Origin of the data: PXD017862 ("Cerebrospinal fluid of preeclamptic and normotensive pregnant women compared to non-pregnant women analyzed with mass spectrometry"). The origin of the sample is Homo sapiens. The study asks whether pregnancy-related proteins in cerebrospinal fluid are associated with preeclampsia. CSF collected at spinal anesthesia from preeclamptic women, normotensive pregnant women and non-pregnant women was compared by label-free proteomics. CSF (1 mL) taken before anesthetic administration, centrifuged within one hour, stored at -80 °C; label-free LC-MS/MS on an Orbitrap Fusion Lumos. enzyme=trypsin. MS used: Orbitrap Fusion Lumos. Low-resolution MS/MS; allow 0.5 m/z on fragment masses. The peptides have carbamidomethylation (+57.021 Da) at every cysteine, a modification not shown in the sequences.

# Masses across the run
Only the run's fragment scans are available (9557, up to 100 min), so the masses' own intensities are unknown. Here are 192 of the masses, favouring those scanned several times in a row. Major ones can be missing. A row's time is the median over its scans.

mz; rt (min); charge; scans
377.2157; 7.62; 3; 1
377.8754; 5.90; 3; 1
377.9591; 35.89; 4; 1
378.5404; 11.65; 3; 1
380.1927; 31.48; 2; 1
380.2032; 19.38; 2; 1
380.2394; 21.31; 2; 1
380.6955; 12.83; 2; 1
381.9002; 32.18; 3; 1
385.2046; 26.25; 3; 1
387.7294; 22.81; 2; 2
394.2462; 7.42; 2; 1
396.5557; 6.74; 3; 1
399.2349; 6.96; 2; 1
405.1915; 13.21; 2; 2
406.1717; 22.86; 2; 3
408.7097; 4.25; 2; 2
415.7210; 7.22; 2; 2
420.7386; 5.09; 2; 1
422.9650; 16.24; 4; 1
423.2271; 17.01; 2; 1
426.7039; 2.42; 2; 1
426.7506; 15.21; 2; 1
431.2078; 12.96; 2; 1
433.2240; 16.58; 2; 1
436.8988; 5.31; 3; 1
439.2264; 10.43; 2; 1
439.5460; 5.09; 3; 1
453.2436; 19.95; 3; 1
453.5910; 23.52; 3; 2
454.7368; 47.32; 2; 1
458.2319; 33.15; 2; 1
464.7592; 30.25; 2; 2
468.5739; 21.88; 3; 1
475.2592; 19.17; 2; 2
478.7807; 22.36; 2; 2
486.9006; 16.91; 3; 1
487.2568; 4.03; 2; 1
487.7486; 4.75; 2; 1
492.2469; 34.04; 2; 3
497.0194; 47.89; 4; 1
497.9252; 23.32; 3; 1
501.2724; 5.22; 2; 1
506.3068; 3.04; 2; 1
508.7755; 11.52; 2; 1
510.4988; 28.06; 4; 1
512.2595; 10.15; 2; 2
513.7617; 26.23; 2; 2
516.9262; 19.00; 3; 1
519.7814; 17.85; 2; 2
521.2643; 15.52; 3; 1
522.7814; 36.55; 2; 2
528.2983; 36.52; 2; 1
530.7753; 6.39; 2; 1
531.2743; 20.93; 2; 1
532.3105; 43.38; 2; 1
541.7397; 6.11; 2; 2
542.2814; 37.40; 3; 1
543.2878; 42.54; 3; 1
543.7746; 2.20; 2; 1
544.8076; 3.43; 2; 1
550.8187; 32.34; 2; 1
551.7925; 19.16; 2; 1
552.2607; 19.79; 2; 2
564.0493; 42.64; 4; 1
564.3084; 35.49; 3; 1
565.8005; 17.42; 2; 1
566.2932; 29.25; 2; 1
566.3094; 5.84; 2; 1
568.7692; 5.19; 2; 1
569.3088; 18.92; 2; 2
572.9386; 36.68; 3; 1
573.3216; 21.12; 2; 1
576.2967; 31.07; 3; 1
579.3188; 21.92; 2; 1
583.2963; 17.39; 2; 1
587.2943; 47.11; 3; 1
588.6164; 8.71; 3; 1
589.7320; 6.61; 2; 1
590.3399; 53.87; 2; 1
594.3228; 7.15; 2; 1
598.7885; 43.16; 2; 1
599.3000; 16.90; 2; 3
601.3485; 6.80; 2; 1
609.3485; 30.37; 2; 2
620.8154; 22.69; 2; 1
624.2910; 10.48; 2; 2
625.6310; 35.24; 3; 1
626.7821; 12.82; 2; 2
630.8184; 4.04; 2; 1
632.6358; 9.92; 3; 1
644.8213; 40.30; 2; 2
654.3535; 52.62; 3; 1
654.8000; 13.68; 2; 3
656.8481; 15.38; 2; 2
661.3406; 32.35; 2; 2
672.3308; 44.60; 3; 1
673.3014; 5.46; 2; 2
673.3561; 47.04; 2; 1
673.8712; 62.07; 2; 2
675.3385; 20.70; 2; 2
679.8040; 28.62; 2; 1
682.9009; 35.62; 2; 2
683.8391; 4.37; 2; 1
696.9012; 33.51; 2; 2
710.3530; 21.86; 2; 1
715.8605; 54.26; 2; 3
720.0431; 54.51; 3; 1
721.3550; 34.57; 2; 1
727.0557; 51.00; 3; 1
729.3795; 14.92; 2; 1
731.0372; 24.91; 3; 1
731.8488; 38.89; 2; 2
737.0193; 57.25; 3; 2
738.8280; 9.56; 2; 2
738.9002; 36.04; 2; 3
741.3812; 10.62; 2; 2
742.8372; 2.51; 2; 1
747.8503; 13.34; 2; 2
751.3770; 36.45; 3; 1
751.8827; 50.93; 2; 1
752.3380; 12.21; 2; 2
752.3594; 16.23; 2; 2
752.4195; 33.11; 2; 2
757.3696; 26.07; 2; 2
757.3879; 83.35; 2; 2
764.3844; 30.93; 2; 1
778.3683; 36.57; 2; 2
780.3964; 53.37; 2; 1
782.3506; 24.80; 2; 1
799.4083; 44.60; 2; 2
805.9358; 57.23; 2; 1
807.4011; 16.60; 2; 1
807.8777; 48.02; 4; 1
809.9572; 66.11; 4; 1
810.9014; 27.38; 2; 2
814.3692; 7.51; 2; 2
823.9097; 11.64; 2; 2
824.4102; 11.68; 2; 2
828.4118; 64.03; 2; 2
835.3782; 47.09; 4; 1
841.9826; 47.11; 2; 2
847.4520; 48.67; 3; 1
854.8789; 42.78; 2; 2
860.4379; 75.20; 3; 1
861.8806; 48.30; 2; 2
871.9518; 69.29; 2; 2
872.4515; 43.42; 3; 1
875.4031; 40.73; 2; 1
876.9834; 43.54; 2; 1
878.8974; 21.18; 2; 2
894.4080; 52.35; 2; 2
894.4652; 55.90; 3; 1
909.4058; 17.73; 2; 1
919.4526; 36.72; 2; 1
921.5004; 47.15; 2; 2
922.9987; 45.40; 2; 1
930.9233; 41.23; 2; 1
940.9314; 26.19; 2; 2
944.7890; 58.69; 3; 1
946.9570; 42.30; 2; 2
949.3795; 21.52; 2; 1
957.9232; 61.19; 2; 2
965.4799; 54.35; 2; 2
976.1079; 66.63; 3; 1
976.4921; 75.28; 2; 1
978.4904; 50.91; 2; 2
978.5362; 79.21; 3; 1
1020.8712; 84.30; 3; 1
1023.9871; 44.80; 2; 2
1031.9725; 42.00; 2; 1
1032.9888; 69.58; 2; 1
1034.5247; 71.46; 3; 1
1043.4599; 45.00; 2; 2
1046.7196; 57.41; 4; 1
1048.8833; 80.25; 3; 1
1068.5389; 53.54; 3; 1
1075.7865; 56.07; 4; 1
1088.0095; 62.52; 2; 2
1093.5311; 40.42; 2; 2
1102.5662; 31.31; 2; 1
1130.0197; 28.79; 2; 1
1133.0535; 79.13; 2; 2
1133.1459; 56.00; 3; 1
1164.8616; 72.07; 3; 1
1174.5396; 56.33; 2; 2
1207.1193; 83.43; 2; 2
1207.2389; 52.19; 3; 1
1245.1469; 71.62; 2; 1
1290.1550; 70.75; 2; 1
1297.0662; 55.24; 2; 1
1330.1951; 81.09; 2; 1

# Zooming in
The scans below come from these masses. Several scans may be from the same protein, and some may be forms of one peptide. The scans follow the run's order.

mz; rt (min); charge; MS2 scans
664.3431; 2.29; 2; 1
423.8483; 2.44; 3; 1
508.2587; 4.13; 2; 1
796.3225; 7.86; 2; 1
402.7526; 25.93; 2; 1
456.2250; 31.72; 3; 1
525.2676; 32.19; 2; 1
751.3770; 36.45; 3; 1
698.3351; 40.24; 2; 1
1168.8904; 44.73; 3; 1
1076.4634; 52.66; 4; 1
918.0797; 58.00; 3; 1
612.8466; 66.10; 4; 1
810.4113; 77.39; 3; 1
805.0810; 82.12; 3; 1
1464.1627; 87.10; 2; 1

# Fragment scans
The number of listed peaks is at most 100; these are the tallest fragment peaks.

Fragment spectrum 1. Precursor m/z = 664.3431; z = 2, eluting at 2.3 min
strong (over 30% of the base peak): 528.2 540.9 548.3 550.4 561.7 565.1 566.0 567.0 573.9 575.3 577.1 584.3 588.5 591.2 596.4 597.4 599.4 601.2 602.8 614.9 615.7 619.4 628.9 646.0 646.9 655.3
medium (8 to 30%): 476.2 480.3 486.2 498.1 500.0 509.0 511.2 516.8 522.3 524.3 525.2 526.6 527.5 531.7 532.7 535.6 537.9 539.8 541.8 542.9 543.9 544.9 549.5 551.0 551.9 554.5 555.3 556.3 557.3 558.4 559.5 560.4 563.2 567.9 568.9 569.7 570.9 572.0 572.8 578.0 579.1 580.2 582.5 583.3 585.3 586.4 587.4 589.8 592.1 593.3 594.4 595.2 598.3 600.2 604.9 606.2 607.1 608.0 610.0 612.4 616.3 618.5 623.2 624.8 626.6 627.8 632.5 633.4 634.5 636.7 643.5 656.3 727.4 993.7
Top hit: VRKPMDHESTK
Confidence: 0.95
Fragment annotation: y(5) (601.2); y(10)^2 (614.9); b(5) (612.4); b(6) +D (727.4); b(5)-H2O (594.4); p-H2O^2 (655.3)

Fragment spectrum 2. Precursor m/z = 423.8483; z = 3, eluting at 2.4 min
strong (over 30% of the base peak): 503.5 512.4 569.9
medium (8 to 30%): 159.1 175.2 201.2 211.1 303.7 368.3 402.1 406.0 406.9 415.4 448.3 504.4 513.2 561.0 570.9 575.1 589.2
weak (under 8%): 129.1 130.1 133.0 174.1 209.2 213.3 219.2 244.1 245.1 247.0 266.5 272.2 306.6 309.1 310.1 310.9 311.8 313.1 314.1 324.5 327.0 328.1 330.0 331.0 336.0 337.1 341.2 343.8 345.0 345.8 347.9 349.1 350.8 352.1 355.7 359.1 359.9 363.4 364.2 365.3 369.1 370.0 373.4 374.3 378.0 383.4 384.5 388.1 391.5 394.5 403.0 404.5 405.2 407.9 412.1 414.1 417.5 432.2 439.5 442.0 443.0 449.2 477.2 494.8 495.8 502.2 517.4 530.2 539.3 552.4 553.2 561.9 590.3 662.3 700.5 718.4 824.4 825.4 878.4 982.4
Top hit: MDQCESSTRR
Confidence: 0.99
Fragment annotation: y(1) +R (175.2); y(3) +TR (432.2); y(5)^2 +SS (303.7); y(6)^2 +E (368.3); y(7)^2 +C (448.3); y(8)^2 +Q (512.4); y(9)^2 +D (569.9); b(2) +MD (247.0); y(5)-NH3 (589.2); y(8)-H2O^2 (503.5); y(9)-H2O^2 (561.0); y(5)-NH3 isotope (590.3)

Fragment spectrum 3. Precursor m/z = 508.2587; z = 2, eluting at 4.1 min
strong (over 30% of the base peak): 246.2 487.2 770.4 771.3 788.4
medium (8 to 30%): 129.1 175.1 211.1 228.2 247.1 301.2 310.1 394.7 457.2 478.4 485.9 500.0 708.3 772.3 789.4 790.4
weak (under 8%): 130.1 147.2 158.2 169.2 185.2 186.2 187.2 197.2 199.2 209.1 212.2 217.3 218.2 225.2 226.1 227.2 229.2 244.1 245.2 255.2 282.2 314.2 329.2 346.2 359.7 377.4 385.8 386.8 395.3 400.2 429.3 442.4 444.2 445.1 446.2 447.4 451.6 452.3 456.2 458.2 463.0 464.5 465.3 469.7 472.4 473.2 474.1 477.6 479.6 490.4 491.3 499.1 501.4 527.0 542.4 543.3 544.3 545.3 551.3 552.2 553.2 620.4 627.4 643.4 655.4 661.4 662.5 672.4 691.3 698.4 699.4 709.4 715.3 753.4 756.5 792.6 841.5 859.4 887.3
Top hit: ARPACVDAR
Confidence: 0.99
Fragment annotation: y(1) +R (175.1); y(2) +A (246.2); y(5) +CVD (620.4); y(7) +PA (788.4); y(7)^2 (394.7); b(2) +AR (228.2); b(6) (655.4); b(7) +D (770.4); b(8) +A (841.5); b(2)-NH3 (211.1); b(7) isotope (771.3); y(7) isotope (789.4)

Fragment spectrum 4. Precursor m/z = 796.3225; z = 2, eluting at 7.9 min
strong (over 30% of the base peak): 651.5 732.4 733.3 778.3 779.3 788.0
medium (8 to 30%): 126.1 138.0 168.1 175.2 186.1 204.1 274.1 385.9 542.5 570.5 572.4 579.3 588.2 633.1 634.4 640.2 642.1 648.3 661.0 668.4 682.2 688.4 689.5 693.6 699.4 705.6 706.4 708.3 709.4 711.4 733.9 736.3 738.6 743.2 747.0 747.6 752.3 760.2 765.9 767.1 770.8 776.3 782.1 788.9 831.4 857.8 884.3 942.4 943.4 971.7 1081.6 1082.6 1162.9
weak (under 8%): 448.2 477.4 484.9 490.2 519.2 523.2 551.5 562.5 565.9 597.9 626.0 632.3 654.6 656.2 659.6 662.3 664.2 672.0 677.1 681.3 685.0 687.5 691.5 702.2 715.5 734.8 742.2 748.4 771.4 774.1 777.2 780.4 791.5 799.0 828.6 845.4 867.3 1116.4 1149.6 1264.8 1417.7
Top hit: GASCNCPHPYTGDR
Confidence: 0.99
Fragment annotation: y(1) +R (175.2); y(4) +TGD (448.2); y(6) +PY (708.3); y(7) +H (845.4); y(8) +P (942.4); y(12)^2 (732.4); b(5) (490.2); b(8) +CPH (884.3); b(12)^2 (651.5); b(13) +D (1417.7); b(6)-H2O (632.3); b(6)-NH3 (633.1); b(8)-NH3 (867.3); a(10) (1116.4); y(6) isotope (709.4); y(8) isotope (943.4)

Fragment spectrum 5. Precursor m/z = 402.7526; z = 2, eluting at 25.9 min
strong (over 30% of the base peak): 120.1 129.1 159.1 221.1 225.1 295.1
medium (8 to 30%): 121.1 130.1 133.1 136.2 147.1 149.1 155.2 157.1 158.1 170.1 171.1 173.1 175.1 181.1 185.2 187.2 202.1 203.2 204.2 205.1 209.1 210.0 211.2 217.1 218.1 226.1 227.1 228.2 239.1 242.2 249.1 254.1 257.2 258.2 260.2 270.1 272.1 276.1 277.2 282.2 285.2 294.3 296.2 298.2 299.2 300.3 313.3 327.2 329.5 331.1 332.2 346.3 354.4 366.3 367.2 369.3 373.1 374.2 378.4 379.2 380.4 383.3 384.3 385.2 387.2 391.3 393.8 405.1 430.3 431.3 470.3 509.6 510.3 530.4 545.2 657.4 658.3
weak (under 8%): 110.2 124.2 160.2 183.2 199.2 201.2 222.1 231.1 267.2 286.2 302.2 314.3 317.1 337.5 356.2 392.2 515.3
Top hit: FGAVVIAK
Confidence: 0.85
Fragment annotation: y(1) +K (147.1); y(2) +A (218.1); y(3) +I (331.1); y(4) +V (430.3); y(7) +GAV (657.4); b(2) +FG (205.1); b(3) +A (276.1); b(7) (658.3); y(1)-H2O (129.1); p-H2O^2 (393.8)

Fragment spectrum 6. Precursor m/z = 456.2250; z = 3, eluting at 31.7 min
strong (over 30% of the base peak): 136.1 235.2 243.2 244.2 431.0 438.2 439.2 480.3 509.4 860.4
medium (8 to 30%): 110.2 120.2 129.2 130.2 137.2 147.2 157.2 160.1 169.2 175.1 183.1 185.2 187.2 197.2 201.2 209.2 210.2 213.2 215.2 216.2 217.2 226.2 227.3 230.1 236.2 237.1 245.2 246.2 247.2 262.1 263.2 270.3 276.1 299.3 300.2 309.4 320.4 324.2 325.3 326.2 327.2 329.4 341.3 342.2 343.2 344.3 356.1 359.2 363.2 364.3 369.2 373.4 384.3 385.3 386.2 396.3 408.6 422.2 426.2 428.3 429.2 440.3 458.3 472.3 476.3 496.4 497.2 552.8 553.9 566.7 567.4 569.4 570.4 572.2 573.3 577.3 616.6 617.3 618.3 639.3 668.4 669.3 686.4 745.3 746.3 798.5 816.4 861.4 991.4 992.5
Top hit: YVLMDGAHGTFR
Confidence: 0.99
Fragment annotation: y(1) +R (175.1); y(4) +GTF (480.3); y(5) +H (617.3); y(7) +GA (745.3); y(7)^2 (373.4); y(8) +D (860.4); y(8)^2 (431.0); y(9) +M (991.4); y(9)^2 (496.4); y(10)^2 +L (552.8); b(2) +YV (263.2); a(2) (235.2); Imm-H (110.2); Imm-F (120.2); Imm-Y (136.1); y(5) isotope (618.3); y(7) isotope (746.3); y(8) isotope (861.4); y(9) isotope (992.5)

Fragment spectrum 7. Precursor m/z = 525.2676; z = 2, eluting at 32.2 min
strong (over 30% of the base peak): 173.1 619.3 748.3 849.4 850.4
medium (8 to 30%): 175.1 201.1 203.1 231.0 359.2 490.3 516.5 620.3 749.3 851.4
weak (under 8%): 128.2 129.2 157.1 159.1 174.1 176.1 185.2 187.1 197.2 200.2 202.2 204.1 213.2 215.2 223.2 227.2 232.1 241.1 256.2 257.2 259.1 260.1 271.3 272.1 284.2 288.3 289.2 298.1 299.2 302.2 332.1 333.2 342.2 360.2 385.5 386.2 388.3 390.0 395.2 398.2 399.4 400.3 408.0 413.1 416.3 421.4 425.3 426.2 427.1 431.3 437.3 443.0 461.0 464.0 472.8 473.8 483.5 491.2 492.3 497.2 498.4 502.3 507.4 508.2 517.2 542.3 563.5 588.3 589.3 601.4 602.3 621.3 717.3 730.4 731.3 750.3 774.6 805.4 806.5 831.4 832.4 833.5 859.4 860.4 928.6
Top hit: SLTEEMALR
Confidence: 0.99
Fragment annotation: y(1) +R (175.1); y(2) +L (288.3); y(3) +A (359.2); y(4) +M (490.3); y(5) +E (619.3); y(6) +E (748.3); y(7) +T (849.4); y(7)^2 (425.3); b(2) +SL (201.1); b(3) +T (302.2); y(3)-NH3 (342.2); y(6)-H2O (730.4); y(7)-H2O (831.4); b(3)-H2O (284.2); b(4)-H2O (413.1); a(2) (173.1); p-H2O^2 (516.5); y(4) isotope (491.2); y(5) isotope (620.3); y(6) isotope (749.3); y(7) isotope (850.4)

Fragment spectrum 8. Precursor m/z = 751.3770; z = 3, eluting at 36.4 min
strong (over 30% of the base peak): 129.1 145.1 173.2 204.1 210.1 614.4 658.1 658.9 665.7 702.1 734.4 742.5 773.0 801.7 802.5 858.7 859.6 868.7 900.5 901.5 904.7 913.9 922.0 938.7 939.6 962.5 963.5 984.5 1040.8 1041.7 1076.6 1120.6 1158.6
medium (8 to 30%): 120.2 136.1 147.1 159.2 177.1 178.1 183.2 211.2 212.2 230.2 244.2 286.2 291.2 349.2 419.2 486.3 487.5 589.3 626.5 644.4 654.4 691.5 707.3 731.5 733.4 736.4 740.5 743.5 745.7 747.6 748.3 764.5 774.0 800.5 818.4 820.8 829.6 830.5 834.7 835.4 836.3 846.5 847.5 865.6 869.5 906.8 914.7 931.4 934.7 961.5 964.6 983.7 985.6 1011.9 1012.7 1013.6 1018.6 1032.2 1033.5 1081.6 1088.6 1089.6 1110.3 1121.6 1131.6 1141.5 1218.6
Top hit: TAGFCGNPSFHLYWPNKKK
Confidence: 0.99
Fragment annotation: y(1) +K (147.1); y(5) (614.4); y(6) +W (800.5); y(8) +LY (1076.6); y(12)^2 (773.0); y(14)^2 +GN (858.7); y(15)^2 +C (938.7); y(16)^2 +F (1011.9); y(17)^2 +G (1040.8); b(2) +TA (173.2); b(3) +G (230.2); b(15)^2 (868.7); y(1)-H2O (129.1); a(2) (145.1); p-H2O^3 (745.7); Imm-F (120.2); Imm-Y (136.1); Imm-W (159.2)

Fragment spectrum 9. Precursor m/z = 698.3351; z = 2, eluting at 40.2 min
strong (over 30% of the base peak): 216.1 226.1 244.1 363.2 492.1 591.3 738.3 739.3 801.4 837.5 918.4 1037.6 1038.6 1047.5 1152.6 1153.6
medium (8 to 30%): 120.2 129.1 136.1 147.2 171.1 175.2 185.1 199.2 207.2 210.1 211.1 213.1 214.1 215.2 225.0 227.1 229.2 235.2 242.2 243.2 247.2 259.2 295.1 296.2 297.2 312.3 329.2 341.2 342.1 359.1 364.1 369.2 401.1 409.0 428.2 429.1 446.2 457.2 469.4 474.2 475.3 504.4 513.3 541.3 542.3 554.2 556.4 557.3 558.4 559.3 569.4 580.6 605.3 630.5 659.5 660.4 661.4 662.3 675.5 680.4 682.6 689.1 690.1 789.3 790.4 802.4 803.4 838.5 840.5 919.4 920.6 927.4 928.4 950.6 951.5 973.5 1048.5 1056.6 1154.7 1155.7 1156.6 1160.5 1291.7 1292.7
Top hit: not identified

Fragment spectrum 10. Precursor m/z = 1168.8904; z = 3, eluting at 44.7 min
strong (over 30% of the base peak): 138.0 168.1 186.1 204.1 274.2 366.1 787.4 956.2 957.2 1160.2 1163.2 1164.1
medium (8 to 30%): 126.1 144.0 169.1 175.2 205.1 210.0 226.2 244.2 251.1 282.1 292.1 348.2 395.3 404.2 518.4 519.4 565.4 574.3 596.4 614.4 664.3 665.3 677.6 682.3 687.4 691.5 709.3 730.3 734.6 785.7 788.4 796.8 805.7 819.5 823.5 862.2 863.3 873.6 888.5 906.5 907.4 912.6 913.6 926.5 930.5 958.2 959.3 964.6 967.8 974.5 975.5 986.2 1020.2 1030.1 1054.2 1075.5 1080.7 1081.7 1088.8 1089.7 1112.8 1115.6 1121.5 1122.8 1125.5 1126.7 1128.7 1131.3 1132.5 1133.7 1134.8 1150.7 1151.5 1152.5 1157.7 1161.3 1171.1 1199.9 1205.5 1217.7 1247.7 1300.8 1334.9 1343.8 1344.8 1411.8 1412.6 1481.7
Top hit: SGHLTSVHSPEEHSFINSFGHENTWIGLNDR
Confidence: 0.90
Fragment annotation: y(1) +R (175.2); y(3) +ND (404.2); y(5) +GL (574.3); y(6) +I (687.4); y(8) +TW (974.5); y(9) +N (1088.8); y(10) +E (1217.7); y(12) +GH (1411.8); y(18)^2 (1054.2); y(23)^2 (1343.8); b(3) +SGH (282.1); b(4) +L (395.3); b(7) +TSV (682.3); b(8) +H (819.5); b(9) +S (906.5); b(11) +PE (1132.5); b(17)^2 (930.5); b(9)-H2O (888.5); y(7) or b(16)^2 (873.6); p-H2O^3 (1163.2); b(9) isotope (907.4); y(9) isotope (1089.7); b(11) isotope (1133.7); y(12) isotope (1412.6)

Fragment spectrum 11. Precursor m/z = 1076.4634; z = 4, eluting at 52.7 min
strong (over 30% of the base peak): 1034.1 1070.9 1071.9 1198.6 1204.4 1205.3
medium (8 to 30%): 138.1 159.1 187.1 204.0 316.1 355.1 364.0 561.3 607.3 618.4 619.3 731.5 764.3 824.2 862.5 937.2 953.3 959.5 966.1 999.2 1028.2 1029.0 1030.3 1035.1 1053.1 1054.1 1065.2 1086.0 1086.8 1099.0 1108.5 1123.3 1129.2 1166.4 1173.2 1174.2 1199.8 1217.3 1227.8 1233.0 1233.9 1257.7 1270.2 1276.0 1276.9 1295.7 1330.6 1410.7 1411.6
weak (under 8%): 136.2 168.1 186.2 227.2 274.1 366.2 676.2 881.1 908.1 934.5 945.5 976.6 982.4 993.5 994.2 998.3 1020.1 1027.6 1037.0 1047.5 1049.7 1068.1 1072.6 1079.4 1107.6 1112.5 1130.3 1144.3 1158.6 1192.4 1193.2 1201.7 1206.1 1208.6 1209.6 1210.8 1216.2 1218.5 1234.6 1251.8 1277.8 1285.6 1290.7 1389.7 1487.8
Top hit: DAEYGASPEQVADNGDDHSEGGLVENHVDSTMNMLGGGGSAGR
Confidence: 0.90
Fragment annotation: y(7) (561.3); y(8) +G (618.4); y(9) +L (731.5); y(10) +M (862.5); y(11) +N (976.6); y(12) +M (1107.6); y(13) +T (1208.6); y(14) +S (1295.7); y(15) +D (1410.7); y(17)^2 +HV (824.2); y(18)^2 +N (881.1); y(19)^2 +E (945.5); y(23)^2 (1108.5); y(24)^2 +E (1173.2); y(32)^3 (1053.1); y(33)^3 +V (1086.0); y(37)^3 (1233.0); b(2) +DA (187.1); b(3) +E (316.1); b(6) +YGA (607.3); b(12) (1218.5); b(24)-H2O^2 (1198.6); a(2) (159.1); Imm-Y (136.2); y(8) isotope (619.3); y(15) isotope (1411.6)

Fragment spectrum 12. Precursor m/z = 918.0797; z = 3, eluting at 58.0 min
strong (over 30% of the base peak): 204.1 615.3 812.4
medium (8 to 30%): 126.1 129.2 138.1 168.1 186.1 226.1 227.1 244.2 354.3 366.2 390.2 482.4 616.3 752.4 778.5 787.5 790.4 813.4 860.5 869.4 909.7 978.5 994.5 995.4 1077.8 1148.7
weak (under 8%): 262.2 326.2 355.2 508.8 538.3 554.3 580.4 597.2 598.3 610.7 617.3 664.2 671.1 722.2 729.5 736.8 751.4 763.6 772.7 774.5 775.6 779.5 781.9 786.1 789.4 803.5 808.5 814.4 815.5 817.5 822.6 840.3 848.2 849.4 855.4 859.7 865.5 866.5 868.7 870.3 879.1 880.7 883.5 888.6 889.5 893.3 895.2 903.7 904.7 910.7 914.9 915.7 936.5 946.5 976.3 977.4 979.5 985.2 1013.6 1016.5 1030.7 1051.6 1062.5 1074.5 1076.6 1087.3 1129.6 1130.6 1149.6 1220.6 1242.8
Top hit: unknown

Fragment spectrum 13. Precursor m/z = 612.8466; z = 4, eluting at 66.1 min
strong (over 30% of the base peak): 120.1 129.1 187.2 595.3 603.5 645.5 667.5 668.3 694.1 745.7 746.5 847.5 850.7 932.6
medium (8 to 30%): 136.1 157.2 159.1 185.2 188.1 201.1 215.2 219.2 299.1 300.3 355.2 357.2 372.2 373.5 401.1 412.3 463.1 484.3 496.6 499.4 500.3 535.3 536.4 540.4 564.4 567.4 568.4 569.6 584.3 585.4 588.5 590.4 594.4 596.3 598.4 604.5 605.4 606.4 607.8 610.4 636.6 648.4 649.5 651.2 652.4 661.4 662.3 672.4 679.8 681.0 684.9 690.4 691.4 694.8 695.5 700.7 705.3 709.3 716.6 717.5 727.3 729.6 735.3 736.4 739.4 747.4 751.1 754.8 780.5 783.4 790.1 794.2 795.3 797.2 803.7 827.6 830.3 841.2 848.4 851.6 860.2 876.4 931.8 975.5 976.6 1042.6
Top hit: TISFHYLSLPSNLKTPITLFR
Confidence: 0.99
Fragment annotation: y(4) (536.4); y(7) +TPI (847.5); y(8) +K (975.5); y(11)^2 +SNL (645.5); y(12)^2 +P (694.1); y(14)^2 +SL (794.2); y(15)^2 +L (850.7); y(17)^3 +HY (667.5); y(19)^3 +SF (745.7); b(2) +TI (215.2); b(12)^2 (681.0); a(2) (187.2); Imm-F (120.1); Imm-Y (136.1); y(8) isotope (976.6)

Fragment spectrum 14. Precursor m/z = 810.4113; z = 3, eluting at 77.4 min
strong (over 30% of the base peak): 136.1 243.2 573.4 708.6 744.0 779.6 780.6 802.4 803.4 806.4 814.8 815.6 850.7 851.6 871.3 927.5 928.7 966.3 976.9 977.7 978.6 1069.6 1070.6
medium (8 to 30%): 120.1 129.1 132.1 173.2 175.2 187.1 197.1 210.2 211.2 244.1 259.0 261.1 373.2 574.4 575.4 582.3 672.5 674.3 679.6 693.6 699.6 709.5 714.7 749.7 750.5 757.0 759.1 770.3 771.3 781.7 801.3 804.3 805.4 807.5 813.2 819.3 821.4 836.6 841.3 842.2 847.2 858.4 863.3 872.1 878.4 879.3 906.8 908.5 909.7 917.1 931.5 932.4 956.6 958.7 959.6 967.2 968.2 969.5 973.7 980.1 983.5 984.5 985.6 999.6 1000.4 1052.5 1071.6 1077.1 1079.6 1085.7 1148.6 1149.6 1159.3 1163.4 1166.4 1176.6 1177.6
Top hit: SLTEEM(+15.99)ALREPAAAAAALLGGEEI
Confidence: 0.99
Fragment annotation: y(1) +I (132.1); y(2) +E (261.1); y(8) (801.3); b(10) (1176.6); b(13)^2 +PAA (708.6); b(14)^2 +A (744.0); b(15)^2 +A (779.6); b(16)^2 +A (814.8); b(17)^2 +A (850.7); b(23)^2 (1149.6); a(2) (173.2); b(10) isotope (1177.6)

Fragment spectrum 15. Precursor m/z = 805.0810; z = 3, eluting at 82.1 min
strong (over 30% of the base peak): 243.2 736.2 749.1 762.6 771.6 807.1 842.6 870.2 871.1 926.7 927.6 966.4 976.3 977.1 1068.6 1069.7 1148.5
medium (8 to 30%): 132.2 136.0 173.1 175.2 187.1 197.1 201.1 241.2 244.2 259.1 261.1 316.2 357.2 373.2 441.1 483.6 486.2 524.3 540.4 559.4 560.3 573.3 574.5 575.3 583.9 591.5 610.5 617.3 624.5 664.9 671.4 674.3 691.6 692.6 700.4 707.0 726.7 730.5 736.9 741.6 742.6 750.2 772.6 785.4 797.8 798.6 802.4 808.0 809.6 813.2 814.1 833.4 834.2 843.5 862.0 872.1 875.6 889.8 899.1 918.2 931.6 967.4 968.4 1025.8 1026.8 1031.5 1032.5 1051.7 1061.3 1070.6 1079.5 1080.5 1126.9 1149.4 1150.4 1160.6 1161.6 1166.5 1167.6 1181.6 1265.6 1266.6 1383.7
Relative to scan 14, this peptide measures about 15.99 Da lighter. The peaks in common include scan 14's y(1) and y(2). Shifted by that mass, divided by the ion's charge: scan 14's b(10) to 1160.6, b(13)^2 to 700.4, b(14)^2 to 736.2, b(15)^2 to 771.6, b(16)^2 to 807.1.
Top hit: SLTEEMALREPAAAAAALLGGEEI
Confidence: 0.99
Fragment annotation: y(1) +I (132.2); y(2) +E (261.1); y(6) (617.3); y(7) +L (730.5); y(18)^2 (862.0); b(2) +SL (201.1); b(8) (875.6); b(9) +R (1031.5); b(10) +E (1160.6); b(12)^2 +PA (664.9); b(13)^2 +A (700.4); b(14)^2 +A (736.2); b(15)^2 +A (771.6); b(16)^2 +A (807.1); b(17)^2 +A (842.6); b(18)^2 +L (899.1); y(5)-H2O (486.2); a(2) (173.1); b(15)-H2O^2 or b(7) (762.6); b(9) isotope (1032.5); b(10) isotope (1161.6)

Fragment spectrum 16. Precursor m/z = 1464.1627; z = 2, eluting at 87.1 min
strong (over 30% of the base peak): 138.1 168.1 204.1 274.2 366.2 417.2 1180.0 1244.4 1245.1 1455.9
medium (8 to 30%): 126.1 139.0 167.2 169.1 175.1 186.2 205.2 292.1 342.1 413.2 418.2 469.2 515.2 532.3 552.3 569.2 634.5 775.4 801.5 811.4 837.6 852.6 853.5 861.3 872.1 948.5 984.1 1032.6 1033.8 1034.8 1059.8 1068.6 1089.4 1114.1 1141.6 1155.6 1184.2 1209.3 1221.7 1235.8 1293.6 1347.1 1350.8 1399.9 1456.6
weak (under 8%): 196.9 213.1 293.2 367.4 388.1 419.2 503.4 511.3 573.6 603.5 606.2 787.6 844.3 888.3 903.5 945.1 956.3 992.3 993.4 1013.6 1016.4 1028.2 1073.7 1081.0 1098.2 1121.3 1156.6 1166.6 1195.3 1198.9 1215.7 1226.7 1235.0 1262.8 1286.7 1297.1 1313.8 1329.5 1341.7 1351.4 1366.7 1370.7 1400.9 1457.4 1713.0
Top hit: EVPDEYEVGSFMEEVRQELEDLER
Confidence: 0.99
Fragment annotation: y(1) +R (175.1); y(3) +LE (417.2); y(4) +D (532.3); y(7) +ELE (903.5); y(10) +VRQ (1286.7); y(16)^2 (984.1); y(17)^2 +V (1033.8); y(18)^2 +E (1098.2); y(19)^2 +Y (1180.0); y(20)^2 +E (1244.4); y(23)^2 +VPD (1399.9); y(4)-NH3 (515.2); b(5)-H2O (552.3); b(7)-H2O (844.3); a(4) (413.2); y(3) isotope (418.2)

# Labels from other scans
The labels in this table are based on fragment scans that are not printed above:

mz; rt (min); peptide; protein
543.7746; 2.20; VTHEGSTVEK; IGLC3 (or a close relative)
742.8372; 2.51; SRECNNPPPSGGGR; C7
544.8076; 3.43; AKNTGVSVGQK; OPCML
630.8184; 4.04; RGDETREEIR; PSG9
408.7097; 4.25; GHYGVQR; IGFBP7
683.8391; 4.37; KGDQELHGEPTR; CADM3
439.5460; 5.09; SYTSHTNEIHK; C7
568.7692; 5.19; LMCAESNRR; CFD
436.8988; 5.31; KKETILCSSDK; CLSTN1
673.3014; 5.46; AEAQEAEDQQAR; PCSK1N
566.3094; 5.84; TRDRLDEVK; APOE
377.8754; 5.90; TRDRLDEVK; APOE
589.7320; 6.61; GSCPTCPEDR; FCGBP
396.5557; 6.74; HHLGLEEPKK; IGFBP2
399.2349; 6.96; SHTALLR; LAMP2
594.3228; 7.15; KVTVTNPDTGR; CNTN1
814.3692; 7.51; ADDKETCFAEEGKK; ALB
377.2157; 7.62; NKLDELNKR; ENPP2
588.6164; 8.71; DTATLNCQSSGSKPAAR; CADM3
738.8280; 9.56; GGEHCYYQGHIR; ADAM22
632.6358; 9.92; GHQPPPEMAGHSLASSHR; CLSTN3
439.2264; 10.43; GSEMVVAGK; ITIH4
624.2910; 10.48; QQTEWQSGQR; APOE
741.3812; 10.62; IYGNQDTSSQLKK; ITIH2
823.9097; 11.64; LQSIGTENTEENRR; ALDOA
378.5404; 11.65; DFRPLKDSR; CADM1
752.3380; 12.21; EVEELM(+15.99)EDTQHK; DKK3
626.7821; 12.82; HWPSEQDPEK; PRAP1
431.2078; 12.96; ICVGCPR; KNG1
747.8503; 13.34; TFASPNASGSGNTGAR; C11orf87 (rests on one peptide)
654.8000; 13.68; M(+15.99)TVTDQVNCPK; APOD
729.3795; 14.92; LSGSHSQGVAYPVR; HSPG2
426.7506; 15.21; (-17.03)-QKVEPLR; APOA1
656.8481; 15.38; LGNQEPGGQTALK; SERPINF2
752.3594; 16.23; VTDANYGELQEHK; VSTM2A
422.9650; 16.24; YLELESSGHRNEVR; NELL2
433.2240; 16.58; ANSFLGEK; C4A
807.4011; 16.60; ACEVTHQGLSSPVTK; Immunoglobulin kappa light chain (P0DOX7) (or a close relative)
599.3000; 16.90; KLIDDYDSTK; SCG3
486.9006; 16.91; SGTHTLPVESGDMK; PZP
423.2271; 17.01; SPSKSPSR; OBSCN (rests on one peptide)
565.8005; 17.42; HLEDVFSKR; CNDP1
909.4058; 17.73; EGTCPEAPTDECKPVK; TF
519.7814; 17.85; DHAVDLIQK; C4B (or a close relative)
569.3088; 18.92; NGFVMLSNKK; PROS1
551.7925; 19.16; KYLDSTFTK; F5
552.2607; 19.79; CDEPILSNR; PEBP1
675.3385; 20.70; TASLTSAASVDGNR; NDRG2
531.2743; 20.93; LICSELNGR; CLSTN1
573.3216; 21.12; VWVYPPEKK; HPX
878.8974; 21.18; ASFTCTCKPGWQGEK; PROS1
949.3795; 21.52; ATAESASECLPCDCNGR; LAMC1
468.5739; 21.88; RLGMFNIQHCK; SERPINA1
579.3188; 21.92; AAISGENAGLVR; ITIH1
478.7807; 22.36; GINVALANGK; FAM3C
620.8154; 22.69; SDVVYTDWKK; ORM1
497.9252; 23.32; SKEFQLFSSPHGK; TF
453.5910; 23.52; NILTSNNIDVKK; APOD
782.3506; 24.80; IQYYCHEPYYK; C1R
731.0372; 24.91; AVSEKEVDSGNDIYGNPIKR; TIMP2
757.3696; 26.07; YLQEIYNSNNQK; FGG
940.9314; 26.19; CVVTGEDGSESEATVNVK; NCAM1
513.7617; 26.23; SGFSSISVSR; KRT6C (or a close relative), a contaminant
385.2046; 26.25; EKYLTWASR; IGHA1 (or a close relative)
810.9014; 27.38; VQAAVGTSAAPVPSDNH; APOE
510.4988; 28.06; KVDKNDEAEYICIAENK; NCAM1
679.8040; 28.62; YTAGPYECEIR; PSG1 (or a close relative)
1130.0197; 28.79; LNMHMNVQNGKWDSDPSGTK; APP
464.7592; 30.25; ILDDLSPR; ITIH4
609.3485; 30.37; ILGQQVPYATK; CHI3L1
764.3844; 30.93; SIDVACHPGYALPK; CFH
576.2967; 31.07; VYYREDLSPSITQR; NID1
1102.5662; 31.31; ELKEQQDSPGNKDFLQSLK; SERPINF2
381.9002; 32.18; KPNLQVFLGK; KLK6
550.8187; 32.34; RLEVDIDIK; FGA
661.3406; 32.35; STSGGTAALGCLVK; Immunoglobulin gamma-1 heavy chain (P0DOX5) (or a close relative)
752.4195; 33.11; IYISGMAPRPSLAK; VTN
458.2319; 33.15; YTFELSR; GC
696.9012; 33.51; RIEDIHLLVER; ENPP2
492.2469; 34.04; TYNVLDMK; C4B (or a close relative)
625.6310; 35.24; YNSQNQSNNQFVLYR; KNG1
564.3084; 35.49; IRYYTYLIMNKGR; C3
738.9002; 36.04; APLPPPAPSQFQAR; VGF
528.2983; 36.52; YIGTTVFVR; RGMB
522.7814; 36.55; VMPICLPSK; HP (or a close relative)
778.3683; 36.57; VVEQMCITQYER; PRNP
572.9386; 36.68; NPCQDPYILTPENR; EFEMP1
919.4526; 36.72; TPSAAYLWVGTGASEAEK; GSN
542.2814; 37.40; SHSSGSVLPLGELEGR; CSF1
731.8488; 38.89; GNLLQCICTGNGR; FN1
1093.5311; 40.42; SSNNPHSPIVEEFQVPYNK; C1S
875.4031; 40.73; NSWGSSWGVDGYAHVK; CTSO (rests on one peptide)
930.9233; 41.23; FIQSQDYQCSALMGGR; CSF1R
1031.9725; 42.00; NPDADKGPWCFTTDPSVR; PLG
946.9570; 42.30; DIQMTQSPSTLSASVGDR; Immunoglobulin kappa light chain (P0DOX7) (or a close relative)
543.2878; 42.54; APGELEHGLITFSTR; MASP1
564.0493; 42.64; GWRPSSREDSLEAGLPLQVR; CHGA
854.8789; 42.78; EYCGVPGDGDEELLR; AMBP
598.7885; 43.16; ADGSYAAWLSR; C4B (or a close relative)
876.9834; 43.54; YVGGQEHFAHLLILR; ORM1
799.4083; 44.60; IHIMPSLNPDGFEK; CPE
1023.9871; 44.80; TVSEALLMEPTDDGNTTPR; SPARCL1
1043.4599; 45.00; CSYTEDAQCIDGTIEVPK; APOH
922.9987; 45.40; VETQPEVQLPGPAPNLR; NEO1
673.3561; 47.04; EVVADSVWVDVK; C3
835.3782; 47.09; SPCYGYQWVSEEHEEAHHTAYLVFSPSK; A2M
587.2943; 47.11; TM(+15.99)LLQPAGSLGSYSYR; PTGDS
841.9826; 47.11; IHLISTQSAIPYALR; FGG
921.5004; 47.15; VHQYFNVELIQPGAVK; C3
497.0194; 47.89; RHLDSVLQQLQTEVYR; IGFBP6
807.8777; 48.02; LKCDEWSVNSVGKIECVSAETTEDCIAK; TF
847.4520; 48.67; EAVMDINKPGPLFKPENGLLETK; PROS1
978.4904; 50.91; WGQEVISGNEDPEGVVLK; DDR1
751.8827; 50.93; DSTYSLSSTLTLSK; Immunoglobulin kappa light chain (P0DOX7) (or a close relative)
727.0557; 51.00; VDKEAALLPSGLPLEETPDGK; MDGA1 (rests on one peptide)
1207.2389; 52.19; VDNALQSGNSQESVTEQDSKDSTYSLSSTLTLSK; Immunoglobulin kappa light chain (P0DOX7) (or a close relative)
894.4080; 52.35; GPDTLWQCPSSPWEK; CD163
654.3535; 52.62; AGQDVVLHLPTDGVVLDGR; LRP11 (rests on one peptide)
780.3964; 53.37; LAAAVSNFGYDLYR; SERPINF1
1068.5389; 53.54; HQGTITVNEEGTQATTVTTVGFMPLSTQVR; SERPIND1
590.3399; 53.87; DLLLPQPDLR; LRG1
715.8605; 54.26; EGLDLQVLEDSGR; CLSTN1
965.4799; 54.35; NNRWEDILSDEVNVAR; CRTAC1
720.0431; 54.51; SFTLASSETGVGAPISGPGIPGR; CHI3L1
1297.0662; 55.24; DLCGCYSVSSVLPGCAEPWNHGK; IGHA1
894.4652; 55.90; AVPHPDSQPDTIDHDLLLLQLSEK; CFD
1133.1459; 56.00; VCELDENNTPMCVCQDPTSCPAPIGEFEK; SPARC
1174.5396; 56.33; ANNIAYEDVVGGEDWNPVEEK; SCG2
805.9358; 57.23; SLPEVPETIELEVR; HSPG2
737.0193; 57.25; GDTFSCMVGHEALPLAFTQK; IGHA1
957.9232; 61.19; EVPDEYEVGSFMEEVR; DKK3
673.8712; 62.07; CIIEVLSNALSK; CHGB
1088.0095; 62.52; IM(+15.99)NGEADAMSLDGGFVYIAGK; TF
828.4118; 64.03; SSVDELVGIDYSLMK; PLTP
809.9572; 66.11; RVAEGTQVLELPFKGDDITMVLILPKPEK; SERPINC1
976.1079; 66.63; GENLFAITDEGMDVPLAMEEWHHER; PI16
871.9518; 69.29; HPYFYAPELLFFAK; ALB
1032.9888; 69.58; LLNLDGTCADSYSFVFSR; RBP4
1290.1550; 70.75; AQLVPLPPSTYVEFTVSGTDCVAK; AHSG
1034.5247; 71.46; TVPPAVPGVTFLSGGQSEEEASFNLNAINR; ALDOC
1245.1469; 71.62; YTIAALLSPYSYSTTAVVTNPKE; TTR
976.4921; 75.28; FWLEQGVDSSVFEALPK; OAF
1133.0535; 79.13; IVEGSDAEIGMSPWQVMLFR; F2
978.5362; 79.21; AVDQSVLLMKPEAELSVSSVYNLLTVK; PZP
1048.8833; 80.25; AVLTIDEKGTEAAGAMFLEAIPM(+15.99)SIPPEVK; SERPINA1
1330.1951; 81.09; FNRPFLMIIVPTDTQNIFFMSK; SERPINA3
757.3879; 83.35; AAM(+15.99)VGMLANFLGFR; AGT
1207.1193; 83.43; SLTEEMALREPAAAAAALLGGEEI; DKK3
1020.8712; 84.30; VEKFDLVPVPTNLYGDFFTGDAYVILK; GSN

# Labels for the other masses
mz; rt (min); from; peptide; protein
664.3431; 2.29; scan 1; VRKPMDHESTK; FAT2
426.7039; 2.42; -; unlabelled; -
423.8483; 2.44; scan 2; MDQCESSTRR; APLP1
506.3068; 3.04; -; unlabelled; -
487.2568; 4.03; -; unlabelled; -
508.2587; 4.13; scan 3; ARPACVDAR; TAFA5
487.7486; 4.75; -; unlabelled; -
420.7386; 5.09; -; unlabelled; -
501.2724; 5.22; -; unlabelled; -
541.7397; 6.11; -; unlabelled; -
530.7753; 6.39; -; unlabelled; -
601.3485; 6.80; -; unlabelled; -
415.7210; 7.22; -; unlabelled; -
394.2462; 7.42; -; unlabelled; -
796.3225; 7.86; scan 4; GASCNCPHPYTGDR; FAT2
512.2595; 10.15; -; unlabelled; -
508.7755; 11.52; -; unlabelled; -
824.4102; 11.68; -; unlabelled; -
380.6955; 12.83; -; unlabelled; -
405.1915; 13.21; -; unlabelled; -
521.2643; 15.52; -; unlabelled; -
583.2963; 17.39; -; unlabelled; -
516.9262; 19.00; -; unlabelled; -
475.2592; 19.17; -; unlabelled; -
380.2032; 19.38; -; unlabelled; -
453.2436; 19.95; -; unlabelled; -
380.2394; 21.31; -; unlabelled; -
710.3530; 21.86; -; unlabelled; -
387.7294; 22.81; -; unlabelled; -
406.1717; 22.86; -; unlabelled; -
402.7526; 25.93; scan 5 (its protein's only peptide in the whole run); FGAVVIAK; PLXNB1 (rests on one peptide)
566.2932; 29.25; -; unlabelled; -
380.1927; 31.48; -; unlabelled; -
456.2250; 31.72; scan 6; YVLMDGAHGTFR; FAT2
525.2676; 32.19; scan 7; SLTEEMALR; DKK3
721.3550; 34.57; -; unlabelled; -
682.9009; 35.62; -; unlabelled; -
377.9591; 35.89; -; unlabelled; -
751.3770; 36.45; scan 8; TAGFCGNPSFHLYWPNKKK; RELN
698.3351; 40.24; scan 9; unlabelled; -
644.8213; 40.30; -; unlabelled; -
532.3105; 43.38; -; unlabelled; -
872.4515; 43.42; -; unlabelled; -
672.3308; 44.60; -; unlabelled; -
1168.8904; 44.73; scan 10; SGHLTSVHSPEEHSFINSFGHENTWIGLNDR; NCAN
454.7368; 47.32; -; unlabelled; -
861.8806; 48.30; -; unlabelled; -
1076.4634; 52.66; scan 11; DAEYGASPEQVADNGDDHSEGGLVENHVDSTMNMLGGGGSAGR; -
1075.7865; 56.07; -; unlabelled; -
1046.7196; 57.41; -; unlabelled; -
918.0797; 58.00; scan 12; unlabelled; -
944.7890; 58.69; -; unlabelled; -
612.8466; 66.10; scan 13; TISFHYLSLPSNLKTPITLFR; FBLN7
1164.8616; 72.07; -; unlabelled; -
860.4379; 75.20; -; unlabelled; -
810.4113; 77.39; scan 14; SLTEEM(+15.99)ALREPAAAAAALLGGEEI; DKK3
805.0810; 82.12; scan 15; SLTEEMALREPAAAAAALLGGEEI; DKK3
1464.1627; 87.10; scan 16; EVPDEYEVGSFMEEVRQELEDLER; DKK3

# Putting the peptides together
- Scans 1, 4 and 6: 3 peptides of Protocadherin Fat 2 (FAT2, Q9NYQ8). These scans cover residues 962-973, 2751-2761 and 4007-4020 of its 4349 residues.
- Scans 7, 14, 15 and 16: 3 peptides of Dickkopf-related protein 3 (DKK3, Q9UBP4). These scans cover residues 303-350 of its 350 residues.